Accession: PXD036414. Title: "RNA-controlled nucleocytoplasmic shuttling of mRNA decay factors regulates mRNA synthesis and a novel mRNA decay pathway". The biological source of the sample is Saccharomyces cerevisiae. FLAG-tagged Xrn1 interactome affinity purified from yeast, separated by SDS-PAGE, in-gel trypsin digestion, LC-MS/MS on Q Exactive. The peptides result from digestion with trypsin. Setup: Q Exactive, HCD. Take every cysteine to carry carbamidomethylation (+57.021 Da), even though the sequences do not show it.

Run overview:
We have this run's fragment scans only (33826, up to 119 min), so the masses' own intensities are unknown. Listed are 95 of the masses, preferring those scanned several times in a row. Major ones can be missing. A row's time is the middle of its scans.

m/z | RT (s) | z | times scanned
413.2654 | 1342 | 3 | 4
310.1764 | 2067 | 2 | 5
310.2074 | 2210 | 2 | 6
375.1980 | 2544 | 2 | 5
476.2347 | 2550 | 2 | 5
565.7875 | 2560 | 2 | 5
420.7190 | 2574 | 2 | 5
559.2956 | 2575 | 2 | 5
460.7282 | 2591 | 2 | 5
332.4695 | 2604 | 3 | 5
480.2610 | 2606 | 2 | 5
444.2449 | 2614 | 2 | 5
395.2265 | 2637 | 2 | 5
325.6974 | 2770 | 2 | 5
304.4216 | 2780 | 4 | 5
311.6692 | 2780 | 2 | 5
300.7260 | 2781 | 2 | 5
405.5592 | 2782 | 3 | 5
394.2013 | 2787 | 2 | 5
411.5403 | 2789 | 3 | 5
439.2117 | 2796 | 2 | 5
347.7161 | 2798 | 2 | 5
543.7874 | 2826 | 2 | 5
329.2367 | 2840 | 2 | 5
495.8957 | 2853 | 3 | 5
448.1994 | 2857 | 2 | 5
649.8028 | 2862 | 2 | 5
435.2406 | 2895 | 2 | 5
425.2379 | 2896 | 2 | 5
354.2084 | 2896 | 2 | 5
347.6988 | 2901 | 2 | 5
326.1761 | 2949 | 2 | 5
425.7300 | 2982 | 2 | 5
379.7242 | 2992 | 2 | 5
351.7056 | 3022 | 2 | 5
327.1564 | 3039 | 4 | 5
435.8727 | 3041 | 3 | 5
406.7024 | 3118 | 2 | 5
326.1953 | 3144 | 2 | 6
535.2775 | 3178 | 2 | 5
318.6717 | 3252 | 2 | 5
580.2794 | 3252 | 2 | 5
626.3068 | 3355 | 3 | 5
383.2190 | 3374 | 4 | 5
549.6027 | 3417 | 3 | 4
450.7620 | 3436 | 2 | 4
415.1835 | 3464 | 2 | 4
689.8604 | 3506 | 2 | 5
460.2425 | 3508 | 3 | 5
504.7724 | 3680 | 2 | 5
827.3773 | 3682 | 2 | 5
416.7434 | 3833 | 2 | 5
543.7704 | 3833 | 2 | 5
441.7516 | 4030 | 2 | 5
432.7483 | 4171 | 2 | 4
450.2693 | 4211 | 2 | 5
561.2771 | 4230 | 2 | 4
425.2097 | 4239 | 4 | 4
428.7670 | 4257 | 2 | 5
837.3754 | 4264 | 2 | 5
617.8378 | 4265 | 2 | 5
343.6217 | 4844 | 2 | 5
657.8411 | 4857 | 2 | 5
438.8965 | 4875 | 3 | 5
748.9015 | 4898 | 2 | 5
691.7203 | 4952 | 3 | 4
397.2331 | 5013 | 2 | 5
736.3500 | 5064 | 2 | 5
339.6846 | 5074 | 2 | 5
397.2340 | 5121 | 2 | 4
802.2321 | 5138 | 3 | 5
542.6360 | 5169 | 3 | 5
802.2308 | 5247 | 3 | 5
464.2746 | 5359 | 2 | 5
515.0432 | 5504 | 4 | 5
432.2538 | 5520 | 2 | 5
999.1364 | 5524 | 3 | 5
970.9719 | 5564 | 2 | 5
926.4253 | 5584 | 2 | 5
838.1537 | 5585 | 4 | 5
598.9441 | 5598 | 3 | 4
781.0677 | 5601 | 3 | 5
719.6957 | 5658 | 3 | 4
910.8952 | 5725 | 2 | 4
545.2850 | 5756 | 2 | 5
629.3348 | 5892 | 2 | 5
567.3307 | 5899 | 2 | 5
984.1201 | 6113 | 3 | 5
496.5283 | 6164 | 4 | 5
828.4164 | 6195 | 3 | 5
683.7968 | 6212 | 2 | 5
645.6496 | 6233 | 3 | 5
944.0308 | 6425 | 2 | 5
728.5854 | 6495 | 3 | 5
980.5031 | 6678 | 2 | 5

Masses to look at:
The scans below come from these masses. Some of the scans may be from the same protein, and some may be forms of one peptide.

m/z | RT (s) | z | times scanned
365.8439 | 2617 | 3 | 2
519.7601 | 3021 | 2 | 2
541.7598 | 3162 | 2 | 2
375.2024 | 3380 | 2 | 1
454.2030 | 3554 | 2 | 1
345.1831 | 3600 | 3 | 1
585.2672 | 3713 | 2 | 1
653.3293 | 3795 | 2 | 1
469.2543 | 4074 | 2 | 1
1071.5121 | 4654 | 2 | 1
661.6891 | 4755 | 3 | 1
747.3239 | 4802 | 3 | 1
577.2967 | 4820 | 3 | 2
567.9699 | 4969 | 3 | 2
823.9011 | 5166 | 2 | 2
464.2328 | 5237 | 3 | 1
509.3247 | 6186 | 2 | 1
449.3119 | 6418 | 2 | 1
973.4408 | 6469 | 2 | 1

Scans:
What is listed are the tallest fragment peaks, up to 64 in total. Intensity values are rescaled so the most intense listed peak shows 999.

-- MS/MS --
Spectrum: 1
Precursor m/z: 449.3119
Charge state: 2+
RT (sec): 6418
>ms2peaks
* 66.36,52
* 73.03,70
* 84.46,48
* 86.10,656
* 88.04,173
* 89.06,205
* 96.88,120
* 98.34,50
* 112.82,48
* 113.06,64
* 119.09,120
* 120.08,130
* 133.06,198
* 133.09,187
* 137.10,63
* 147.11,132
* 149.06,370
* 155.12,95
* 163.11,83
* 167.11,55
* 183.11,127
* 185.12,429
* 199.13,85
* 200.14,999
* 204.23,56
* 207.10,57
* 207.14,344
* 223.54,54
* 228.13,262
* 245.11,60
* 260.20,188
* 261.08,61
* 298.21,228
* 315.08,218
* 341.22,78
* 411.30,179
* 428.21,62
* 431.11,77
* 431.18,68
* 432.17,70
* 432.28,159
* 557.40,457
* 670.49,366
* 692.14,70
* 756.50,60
Proposed sequence: NLIALILK (prob. 90%)
Fragment ions: 147.11 y1 +K | 260.20 y2 +L | 557.40 y5 +ALI | 670.49 y6 +I | 228.13 b2 +NL | 341.22 b3 +I | 200.14 a2 | 298.21 internal-LIA | 411.30 internal-LIAL | 86.10 imm L/I

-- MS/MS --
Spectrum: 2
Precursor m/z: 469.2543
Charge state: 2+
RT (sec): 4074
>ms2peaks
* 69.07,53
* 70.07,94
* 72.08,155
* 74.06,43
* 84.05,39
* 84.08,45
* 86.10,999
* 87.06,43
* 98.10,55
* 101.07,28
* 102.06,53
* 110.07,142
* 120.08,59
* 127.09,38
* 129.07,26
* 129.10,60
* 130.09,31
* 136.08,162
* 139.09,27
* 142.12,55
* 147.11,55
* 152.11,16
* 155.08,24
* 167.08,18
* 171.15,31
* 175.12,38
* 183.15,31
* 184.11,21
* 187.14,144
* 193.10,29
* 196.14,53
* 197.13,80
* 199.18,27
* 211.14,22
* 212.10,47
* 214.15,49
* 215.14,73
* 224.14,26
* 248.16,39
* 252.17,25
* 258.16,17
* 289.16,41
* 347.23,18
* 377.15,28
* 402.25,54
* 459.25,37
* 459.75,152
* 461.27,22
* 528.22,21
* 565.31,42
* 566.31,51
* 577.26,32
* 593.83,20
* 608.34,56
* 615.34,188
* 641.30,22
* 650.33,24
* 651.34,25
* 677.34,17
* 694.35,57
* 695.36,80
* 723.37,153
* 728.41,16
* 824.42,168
Proposed sequence: ITDFNVTK (prob. 99%)
Fragment ions: 147.11 y1 +K | 248.16 y2 +T | 347.23 y3 +V | 461.27 y4 +N | 608.34 y5 +F | 723.37 y6 +D | 824.42 y7 +T | 215.14 b2 +IT | 129.10 y1-H2O | 130.09 y1-NH3 | 197.13 b2-H2O | 187.14 a2 | 377.15 internal-DFN | 72.08 imm V | 74.06 imm T | 84.08 imm K-NH3 | 86.10 imm L/I | 87.06 imm N | 120.08 imm F

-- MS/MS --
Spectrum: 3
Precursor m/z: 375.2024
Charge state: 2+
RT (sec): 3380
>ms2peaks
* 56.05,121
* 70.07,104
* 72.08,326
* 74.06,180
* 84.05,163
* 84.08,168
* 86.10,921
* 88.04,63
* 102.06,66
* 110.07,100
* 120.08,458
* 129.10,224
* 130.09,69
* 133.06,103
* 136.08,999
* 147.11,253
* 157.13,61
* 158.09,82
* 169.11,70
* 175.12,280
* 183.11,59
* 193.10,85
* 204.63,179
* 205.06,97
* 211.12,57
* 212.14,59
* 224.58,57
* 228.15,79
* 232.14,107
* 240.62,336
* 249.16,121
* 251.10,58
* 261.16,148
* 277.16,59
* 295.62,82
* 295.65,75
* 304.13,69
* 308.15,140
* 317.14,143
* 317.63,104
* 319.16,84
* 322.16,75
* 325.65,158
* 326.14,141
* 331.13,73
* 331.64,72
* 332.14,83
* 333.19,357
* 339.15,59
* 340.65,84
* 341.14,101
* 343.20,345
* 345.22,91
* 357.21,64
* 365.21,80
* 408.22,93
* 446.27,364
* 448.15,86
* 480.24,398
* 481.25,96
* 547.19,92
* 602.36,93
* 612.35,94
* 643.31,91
Proposed sequence: M[Oxidation]GVTGLR (prob. 99%)
Fragment ions: 175.12 y1 +R | 345.22 y3 +GL | 446.27 y4 +T | 602.36 y6 +GV | 205.06 b2 +M[Oxidation]G | 304.13 b3 +V | 158.09 y1-NH3 | 343.20 p-CH4SO^2+ | 72.08 imm V | 74.06 imm T | 86.10 imm L/I

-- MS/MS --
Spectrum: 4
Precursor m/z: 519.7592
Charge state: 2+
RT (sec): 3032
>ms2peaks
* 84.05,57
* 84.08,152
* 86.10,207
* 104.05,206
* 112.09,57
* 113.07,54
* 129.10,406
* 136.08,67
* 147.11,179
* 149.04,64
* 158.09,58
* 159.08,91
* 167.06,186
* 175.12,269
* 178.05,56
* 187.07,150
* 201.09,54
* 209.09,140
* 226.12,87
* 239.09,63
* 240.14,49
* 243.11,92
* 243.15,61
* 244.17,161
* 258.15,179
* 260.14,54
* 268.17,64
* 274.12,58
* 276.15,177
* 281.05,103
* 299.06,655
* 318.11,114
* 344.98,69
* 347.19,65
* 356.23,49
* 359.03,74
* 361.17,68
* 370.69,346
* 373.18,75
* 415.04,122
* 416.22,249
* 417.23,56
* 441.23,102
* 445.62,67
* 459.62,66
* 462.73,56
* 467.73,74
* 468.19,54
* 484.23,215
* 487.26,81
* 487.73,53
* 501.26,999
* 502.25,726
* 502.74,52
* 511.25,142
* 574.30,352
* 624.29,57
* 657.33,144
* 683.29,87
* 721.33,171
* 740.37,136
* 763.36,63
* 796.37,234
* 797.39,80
Proposed sequence: NKLEYDEK (prob. 98%)
Fragment ions: 147.11 y1 +K | 276.15 y2 +E | 683.29 y5 +EYD | 796.37 y6 +L | 462.73 y7^2+ +K | 243.15 b2 +NK | 356.23 b3 +L | 763.36 b6 +EYD | 129.10 y1-H2O | 258.15 y2-H2O | 226.12 b2-NH3 | 511.25 p-NH3^2+ | 84.05 imm E-H2O | 84.08 imm K-NH3 | 86.10 imm L/I | 136.08 imm Y
Likely interfering peptide: DAMM[Oxidation]SAPGSR, charge 2, m/z 519.72; its peaks: 175.12 y1 | 187.07 b2 | 318.11 b3 | 416.22 y4 | 487.26 y5 | 574.30 y6 | 721.33 y7

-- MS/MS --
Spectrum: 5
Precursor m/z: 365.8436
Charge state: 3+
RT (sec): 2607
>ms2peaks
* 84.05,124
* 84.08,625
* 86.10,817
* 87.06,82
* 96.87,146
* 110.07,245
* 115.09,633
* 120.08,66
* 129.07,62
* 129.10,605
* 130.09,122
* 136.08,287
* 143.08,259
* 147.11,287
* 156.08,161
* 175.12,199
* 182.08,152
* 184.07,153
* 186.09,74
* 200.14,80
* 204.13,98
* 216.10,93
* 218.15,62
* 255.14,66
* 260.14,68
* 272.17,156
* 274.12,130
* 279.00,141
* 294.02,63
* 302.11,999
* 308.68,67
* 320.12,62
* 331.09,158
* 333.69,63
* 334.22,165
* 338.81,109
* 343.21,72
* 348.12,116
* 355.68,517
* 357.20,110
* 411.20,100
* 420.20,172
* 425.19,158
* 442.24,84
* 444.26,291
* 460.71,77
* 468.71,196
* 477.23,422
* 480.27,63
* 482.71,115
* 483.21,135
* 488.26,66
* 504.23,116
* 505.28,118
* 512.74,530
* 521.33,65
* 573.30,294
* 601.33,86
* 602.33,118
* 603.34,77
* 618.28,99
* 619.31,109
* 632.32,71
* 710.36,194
Proposed sequence: AANEHETAPR (prob. 99%)
Fragment ions: 175.12 y1 +R | 272.17 y2 +P | 343.21 y3 +A | 444.26 y4 +T | 573.30 y5 +E | 710.36 y6 +H | 355.68 y6^2+ | 420.20 y7^2+ +E | 477.23 y8^2+ +N | 512.74 y9^2+ +A | 143.08 b2 +AA | 255.14 y2-NH3 | 411.20 y7-H2O^2+ | 468.71 y8-NH3^2+ | 504.23 y9-NH3^2+ | 115.09 a2 | 84.05 imm E-H2O | 87.06 imm N | 110.07 imm H

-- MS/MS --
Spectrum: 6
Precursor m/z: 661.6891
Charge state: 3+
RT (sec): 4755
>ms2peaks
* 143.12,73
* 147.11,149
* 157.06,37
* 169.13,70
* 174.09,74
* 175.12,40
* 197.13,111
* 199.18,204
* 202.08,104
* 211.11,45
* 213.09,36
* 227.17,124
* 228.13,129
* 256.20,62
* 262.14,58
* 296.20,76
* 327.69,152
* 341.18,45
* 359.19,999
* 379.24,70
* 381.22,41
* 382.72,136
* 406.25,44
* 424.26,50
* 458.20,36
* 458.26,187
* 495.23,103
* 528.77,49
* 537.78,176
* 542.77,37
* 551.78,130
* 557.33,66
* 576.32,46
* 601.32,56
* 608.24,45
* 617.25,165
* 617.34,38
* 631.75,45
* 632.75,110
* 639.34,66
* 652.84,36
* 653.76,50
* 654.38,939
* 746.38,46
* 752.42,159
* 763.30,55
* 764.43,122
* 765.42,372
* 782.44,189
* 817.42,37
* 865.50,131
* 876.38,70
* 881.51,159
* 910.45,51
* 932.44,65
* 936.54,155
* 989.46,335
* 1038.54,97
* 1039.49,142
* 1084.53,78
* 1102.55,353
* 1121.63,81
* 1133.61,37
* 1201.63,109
Proposed sequence: ILDKM[Oxidation]EADGLVQPVVPDK (prob. 99%)
Fragment ions: 147.11 y1 +K | 262.14 y2 +D | 359.19 y3 +P | 458.26 y4 +V | 557.33 y5 +V | 654.38 y6 +P | 327.69 y6^2+ | 782.44 y7 +Q | 881.51 y8 +V | 227.17 b2 +IL | 617.34 b5 +DKM[Oxidation] | 746.38 b6 +E | 817.42 b7 +A | 932.44 b8 +D | 989.46 b9 +G | 495.23 b9^2+ | 1102.55 b10 +L | 551.78 b10^2+ | 1201.63 b11 +V | 601.32 b11^2+ | 341.18 y3-H2O | 764.43 y7-H2O | 765.42 y7-NH3 | 382.72 y7-H2O^2+ | 1038.54 b10-CH4SO | 1084.53 b10-H2O | 542.77 b10-H2O^2+ | 199.18 a2 | 169.13 internal-PV-CO | 197.13 internal-PV | 213.09 internal-PD | 228.13 internal-VQ | 296.20 internal-PVV | 424.26 internal-VQPV

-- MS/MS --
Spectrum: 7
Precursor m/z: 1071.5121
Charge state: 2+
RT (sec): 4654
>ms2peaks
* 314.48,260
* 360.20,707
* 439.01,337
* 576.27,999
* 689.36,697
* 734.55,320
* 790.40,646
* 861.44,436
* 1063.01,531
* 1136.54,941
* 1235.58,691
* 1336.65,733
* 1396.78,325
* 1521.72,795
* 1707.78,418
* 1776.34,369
Proposed sequence: YGLTGEGQTVQM[Oxidation]ATLSEGQR (prob. 90%)
Fragment ions: 360.20 y3 +GQR | 576.27 y5 +SE | 689.36 y6 +L | 790.40 y7 +T | 861.44 y8 +A | 1136.54 y10 +QM[Oxidation] | 1336.65 y12 +TV | 1521.72 y14 +GQ | 1707.78 y16 +GE | 1063.01 p-NH3^2+

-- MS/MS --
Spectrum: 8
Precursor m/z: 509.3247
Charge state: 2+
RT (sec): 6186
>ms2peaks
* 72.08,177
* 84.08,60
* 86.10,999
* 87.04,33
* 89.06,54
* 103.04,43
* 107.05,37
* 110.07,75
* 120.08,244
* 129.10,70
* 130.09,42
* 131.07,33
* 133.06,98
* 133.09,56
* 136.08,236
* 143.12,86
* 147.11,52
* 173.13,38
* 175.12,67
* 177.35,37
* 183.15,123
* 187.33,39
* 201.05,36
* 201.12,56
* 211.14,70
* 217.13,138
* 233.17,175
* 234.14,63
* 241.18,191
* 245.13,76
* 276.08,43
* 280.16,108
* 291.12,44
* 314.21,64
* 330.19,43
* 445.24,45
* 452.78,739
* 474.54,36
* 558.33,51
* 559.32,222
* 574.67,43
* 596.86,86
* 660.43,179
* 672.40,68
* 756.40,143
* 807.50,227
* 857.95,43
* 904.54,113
Proposed sequence: IPFSLLLSK (prob. 90%)
Fragment ions: 147.11 y1 +K | 234.14 y2 +S | 660.43 y6 | 807.50 y7 +F | 452.78 y8^2+ +P | 211.14 b2 +IP | 445.24 b4 +FS | 558.33 b5 +L | 129.10 y1-H2O | 130.09 y1-NH3 | 183.15 a2 | 173.13 internal-SL-CO | 201.12 internal-SL | 217.13 internal-PF-CO | 245.13 internal-PF | 314.21 internal-SLL | 84.08 imm K-NH3 | 86.10 imm L/I | 120.08 imm F

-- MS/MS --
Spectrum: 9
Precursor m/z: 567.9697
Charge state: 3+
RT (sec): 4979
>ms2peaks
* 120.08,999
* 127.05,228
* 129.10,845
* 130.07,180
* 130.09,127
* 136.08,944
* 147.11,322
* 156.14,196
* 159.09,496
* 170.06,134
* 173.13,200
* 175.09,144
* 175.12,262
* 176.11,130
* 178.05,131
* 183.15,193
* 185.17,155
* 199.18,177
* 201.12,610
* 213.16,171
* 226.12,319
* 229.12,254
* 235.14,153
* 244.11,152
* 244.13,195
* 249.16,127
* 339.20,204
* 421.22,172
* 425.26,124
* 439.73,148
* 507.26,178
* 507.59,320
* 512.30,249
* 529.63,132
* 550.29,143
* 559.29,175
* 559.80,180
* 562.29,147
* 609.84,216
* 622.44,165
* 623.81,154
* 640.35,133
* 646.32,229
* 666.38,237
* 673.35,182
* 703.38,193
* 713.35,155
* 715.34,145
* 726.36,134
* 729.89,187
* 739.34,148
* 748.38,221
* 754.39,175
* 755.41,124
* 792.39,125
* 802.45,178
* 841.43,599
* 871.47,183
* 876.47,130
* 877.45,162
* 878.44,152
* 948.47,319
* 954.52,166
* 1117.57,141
Proposed sequence: DKLVEYISNQSHLR (prob. 99%)
Fragment ions: 175.12 y1 +R | 425.26 y3 +HL | 512.30 y4 +S | 640.35 y5 +Q | 754.39 y6 +N | 841.43 y7 +S | 421.22 y7^2+ | 954.52 y8 +I | 1117.57 y9 +Y | 559.29 y9^2+ | 623.81 y10^2+ +E | 673.35 y11^2+ +V | 729.89 y12^2+ +L | 529.63 y13^3+ +K | 244.13 b2 +DK | 748.38 b6 | 550.29 y9-H2O^2+ | 226.12 b2-H2O | 339.20 b3-H2O | 562.29 p-NH3^3+ | 136.08 imm Y | 559.80 y9^2+ isotope

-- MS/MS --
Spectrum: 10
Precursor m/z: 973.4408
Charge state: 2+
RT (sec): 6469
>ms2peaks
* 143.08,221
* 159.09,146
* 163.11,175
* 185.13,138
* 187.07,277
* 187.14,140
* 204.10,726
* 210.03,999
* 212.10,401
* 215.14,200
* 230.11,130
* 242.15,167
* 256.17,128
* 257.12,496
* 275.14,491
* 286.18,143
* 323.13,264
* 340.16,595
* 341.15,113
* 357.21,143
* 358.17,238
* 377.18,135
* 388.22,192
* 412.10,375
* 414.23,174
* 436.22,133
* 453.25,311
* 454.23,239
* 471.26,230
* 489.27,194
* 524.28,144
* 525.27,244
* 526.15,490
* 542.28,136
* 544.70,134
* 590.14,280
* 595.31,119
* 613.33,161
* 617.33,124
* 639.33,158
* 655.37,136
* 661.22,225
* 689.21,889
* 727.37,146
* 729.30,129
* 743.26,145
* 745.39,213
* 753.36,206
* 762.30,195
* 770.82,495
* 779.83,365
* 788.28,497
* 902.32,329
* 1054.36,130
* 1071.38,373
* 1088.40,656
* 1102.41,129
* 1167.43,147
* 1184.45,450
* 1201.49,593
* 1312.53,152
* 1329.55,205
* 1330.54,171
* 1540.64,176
Proposed sequence: no reliable match

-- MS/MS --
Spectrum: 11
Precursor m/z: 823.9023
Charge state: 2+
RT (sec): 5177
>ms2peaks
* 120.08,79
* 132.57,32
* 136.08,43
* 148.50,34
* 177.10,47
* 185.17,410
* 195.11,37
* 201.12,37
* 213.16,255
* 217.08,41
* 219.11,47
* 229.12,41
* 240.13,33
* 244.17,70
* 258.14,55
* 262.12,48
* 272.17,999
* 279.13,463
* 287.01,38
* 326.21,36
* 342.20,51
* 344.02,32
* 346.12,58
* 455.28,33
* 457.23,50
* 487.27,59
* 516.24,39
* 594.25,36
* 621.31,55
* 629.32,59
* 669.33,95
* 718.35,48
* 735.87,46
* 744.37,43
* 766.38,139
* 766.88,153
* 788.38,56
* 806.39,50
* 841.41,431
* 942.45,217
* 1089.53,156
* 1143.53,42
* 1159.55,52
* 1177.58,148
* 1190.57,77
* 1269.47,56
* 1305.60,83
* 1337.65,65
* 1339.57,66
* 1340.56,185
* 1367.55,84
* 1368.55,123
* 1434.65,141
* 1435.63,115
Proposed sequence: IVEDTFTPDLEDPR (prob. 99%)
Fragment ions: 272.17 y2 +PR | 516.24 y4 +ED | 629.32 y5 +L | 744.37 y6 +D | 841.41 y7 +P | 942.45 y8 +T | 1089.53 y9 +F | 1190.57 y10 +T | 1305.60 y11 +D | 1434.65 y12 +E | 213.16 b2 +IV | 342.20 b3 +E | 457.23 b4 +D | 806.39 b7 +TFT | 788.38 b7-H2O | 185.17 a2 | 201.12 internal-VE-CO | 217.08 internal-DT | 229.12 internal-VE | 346.12 internal-EDT | 120.08 imm F

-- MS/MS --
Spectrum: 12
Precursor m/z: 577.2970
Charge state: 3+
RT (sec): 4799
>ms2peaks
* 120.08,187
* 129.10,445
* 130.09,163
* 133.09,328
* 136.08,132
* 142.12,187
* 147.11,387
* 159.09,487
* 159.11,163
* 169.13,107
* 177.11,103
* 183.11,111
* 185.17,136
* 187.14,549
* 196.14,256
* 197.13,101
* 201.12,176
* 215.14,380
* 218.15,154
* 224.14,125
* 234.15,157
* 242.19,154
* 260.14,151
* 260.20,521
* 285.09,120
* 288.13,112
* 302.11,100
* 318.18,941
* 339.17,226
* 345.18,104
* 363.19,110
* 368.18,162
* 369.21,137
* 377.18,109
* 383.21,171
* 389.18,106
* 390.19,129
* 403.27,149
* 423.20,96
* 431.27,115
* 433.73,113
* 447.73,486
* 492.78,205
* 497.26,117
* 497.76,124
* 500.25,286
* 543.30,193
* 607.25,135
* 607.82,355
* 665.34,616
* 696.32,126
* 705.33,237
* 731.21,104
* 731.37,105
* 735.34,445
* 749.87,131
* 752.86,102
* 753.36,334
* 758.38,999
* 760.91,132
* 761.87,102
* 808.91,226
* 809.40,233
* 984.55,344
Proposed sequence: LTWDETPADRVEVAK (prob. 99%)
Fragment ions: 147.11 y1 +K | 218.15 y2 +A | 159.11 y3^2+ +V | 984.55 y9 | 492.78 y9^2+ | 543.30 y10^2+ +T | 607.82 y11^2+ +E | 665.34 y12^2+ +D | 758.38 y13^2+ +W | 808.91 y14^2+ +T | 215.14 b2 +LT | 129.10 y1-H2O | 130.09 y1-NH3 | 201.12 y2-NH3 | 749.87 y13-NH3^2+ | 197.13 b2-H2O | 383.21 b3-H2O | 187.14 a2 | 500.25 internal-DRVE | 159.09 imm W

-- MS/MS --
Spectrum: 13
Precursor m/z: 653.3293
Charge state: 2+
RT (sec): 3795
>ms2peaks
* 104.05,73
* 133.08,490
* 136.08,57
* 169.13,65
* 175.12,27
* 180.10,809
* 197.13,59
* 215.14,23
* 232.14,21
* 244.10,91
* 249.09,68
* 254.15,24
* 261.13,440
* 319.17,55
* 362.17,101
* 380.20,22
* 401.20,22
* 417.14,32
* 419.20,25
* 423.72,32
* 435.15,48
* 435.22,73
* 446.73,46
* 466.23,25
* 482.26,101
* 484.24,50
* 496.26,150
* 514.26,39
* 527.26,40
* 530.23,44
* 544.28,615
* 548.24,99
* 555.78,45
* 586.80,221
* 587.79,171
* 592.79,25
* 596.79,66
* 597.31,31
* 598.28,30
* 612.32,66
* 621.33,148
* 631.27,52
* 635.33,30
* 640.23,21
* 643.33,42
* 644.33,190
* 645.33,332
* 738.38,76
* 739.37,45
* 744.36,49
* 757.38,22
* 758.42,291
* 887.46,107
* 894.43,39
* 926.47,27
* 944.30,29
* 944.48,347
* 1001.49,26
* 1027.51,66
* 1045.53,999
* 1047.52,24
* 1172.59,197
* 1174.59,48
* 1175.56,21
Proposed sequence: IM[Oxidation]TGELTPQSGR (prob. 99%)
Fragment ions: 175.12 y1 +R | 232.14 y2 +G | 319.17 y3 +S | 544.28 y5 +PQ | 645.33 y6 +T | 758.42 y7 +L | 887.46 y8 +E | 944.48 y9 +G | 1045.53 y10 +T | 596.79 y11^2+ +M[Oxidation] | 261.13 b2 +IM[Oxidation] | 362.17 b3 +T | 419.20 b4 +G | 548.24 b5 +E | 527.26 y5-NH3 | 435.22 y8-H2O^2+ | 926.47 y9-H2O | 514.26 y10-H2O^2+ | 587.79 y11-H2O^2+ | 197.13 b2-CH4SO | 484.24 b5-CH4SO | 530.23 b5-H2O | 744.36 b7-H2O | 621.33 p-CH4SO^2+ | 644.33 p-H2O^2+ | 215.14 internal-LT | 249.09 internal-M[Oxidation]T | 435.15 internal-M[Oxidation]TGE

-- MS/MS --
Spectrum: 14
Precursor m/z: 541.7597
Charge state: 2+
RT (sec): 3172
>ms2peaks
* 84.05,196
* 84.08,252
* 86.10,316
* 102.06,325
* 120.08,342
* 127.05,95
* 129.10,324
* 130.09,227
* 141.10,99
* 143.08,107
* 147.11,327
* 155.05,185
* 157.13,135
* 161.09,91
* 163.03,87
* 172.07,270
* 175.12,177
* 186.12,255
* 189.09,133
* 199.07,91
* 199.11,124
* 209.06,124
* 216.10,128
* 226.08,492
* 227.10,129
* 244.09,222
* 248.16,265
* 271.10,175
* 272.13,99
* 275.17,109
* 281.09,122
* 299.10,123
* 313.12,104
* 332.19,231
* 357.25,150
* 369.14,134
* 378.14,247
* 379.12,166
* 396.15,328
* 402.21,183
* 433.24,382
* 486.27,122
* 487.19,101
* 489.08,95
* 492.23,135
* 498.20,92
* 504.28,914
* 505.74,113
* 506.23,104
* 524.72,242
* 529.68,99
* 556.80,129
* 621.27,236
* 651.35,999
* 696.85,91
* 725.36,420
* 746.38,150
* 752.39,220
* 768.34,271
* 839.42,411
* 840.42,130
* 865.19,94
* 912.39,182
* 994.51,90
Proposed sequence: ENSTFATGGAK (prob. 99%)
Fragment ions: 147.11 y1 +K | 275.17 y3 +GA | 332.19 y4 +G | 433.24 y5 +T | 504.28 y6 +A | 651.35 y7 +F | 752.39 y8 +T | 839.42 y9 +S | 244.09 b2 +EN | 129.10 y1-H2O | 130.09 y1-NH3 | 486.27 y6-H2O | 226.08 b2-H2O | 313.12 b3-H2O | 102.06 a1 | 216.10 a2 | 161.09 internal-ST-CO | 189.09 internal-ST | 84.05 imm E-H2O | 84.08 imm K-NH3 | 120.08 imm F

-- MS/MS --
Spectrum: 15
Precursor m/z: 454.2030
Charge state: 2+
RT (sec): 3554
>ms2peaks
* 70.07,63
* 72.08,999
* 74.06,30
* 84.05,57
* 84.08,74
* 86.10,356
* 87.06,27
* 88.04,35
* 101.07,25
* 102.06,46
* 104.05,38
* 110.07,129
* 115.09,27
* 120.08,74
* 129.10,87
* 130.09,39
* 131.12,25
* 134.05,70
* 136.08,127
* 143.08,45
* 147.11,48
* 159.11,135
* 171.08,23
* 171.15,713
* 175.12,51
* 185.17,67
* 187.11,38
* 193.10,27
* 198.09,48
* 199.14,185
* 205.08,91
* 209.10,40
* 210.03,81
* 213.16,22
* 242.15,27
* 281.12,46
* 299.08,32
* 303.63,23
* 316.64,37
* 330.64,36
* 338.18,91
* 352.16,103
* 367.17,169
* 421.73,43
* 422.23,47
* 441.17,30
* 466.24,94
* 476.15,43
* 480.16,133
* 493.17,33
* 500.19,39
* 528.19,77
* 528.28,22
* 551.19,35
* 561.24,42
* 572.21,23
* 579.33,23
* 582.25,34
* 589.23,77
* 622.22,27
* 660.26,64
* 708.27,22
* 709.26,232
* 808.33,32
Proposed sequence: none found

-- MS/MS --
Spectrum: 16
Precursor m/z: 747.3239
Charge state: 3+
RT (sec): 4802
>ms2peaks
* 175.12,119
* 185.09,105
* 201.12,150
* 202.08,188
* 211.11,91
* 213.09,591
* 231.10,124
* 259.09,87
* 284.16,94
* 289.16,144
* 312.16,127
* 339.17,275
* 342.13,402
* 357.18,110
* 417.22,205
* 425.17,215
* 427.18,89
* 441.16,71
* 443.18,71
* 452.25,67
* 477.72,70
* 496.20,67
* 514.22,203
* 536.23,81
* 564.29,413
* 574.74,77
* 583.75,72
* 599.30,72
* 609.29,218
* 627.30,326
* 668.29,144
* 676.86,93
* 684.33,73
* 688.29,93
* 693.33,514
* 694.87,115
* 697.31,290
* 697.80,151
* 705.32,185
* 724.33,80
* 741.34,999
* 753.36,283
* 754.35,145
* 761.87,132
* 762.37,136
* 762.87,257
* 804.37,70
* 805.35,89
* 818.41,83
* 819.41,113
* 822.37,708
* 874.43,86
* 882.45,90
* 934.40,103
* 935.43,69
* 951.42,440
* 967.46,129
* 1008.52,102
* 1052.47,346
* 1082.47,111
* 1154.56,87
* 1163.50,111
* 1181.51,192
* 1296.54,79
Proposed sequence: no confident match

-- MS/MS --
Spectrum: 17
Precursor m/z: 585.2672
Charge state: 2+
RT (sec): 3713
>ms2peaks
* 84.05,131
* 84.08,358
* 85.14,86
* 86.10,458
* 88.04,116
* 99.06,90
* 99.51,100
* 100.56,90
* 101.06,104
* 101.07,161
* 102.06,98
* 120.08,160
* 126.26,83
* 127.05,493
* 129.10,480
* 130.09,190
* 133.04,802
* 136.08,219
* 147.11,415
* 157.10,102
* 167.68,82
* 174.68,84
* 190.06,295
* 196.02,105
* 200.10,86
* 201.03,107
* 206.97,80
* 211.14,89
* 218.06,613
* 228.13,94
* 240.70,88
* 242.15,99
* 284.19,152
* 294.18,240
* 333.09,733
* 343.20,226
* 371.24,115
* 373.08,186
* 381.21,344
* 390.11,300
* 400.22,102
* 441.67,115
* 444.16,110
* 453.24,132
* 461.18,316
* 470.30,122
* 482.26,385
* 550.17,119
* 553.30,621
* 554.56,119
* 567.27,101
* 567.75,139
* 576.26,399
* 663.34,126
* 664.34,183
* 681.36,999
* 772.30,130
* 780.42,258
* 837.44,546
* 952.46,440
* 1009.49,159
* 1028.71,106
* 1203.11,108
Proposed sequence: CGDGVQATSFK (prob. 99%)
Fragment ions: 147.11 y1 +K | 294.18 y2 +F | 381.21 y3 +S | 482.26 y4 +T | 553.30 y5 +A | 681.36 y6 +Q | 780.42 y7 +V | 837.44 y8 +G | 952.46 y9 +D | 1009.49 y10 +G | 218.06 b2 +CG | 333.09 b3 +D | 390.11 b4 +G | 129.10 y1-H2O | 130.09 y1-NH3 | 663.34 y6-H2O | 133.04 a1 | 190.06 a2 | 576.26 p-H2O^2+ | 157.10 internal-GV | 200.10 internal-QA | 228.13 internal-VQ | 400.22 internal-VQAT | 84.05 imm Q-NH3 | 84.08 imm K-NH3 | 88.04 imm D | 101.07 imm Q | 120.08 imm F

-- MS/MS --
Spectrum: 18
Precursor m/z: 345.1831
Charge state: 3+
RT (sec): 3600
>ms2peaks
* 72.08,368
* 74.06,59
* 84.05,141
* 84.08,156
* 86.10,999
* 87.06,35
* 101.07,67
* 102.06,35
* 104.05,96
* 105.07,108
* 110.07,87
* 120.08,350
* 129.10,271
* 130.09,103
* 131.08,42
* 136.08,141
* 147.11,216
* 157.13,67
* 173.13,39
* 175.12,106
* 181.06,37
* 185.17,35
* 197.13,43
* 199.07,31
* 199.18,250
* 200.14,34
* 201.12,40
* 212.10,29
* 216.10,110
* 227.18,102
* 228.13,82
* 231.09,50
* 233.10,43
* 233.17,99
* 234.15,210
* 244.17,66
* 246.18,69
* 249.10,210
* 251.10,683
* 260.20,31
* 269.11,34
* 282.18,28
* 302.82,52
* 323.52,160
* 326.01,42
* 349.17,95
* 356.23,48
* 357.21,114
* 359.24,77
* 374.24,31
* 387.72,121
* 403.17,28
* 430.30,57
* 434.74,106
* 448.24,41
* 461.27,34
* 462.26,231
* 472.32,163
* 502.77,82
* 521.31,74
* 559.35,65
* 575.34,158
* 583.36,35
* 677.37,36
Proposed sequence: M[Oxidation]QHVFQVK via the M+1 peak (prob. 60%); else another sequence or form (prob. 40%)
Fragment ions: 147.11 y1 +K | 74.06 y1^2+ | 246.18 y2 +V | 374.24 y3 +Q | 521.31 y4 +F | 129.10 y1-H2O | 130.09 y1-NH3 | 356.23 y3-H2O | 357.21 y3-NH3 | 434.74 y7-NH3^2+ | 212.10 b2-CH4SO | 323.52 p-CH4SO^3+ | 72.08 imm V | 84.05 imm Q-NH3 | 84.08 imm K-NH3 | 101.07 imm Q | 104.05 imm M | 110.07 imm H | 120.08 imm F

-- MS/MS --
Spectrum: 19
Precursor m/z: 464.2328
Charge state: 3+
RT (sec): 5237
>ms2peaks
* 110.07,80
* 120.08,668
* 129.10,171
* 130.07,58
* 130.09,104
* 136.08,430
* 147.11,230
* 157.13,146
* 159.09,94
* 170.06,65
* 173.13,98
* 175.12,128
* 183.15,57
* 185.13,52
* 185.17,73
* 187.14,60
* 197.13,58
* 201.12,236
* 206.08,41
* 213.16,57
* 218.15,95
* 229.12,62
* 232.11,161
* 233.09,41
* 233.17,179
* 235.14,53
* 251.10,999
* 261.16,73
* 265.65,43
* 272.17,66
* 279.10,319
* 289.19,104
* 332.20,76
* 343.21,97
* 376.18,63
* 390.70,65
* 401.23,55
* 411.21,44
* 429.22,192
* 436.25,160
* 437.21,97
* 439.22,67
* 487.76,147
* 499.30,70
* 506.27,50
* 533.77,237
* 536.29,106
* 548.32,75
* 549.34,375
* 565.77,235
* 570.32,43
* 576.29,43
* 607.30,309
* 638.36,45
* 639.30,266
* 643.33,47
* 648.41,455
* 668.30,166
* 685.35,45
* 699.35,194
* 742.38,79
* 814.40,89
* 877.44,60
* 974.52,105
Proposed sequence: unknown

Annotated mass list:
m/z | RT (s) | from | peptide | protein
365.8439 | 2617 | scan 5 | AANEHETAPR | FAA1 (or a close relative)
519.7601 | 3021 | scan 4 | NKLEYDEK | SOF1
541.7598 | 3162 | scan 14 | ENSTFATGGAK | SOF1
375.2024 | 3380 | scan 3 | M[Oxidation]GVTGLR | FRS2
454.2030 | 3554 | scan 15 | unknown | -
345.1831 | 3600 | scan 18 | M[Oxidation]QHVFQVK via the M+1 peak (uncertain) | SOF1, if the peptide is right
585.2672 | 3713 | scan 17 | CGDGVQATSFK | GAR1
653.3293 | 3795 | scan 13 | IM[Oxidation]TGELTPQSGR | ARB1
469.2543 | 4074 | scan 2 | ITDFNVTK | FRS2
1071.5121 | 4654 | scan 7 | YGLTGEGQTVQM[Oxidation]ATLSEGQR | ARB1
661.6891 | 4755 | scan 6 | ILDKM[Oxidation]EADGLVQPVVPDK | ARB1
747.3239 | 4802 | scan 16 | unknown | -
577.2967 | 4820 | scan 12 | LTWDETPADRVEVAK | ESF1
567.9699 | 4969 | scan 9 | DKLVEYISNQSHLR | CPS1
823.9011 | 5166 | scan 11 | IVEDTFTPDLEDPR | ESF1
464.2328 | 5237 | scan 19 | unknown | -
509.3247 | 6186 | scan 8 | IPFSLLLSK | SSM4
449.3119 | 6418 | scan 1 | NLIALILK | CSE1
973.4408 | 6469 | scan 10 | unknown | -

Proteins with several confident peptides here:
- Scans 2 and 3: 2 peptides of Phenylalanine--tRNA ligase alpha subunit (FRS2, P15625). These scans cover residues 173-180 and 400-406 of its 503 residues.
- Scans 4 and 14: 2 peptides of Protein SOF1 (SOF1, P33750). These scans cover residues 190-200 and 392-399 of its 489 residues. Scan 18 may belong here too.
- Scans 6, 7 and 13: 3 peptides of ABC transporter ATP-binding protein ARB1 (ARB1, P40024). These scans cover residues 359-376, 440-451 and 502-521 of its 610 residues.
- Scans 11 and 12: 2 peptides of Pre-rRNA-processing protein ESF1 (ESF1, Q06344). These scans cover residues 334-348 and 536-549 of its 628 residues.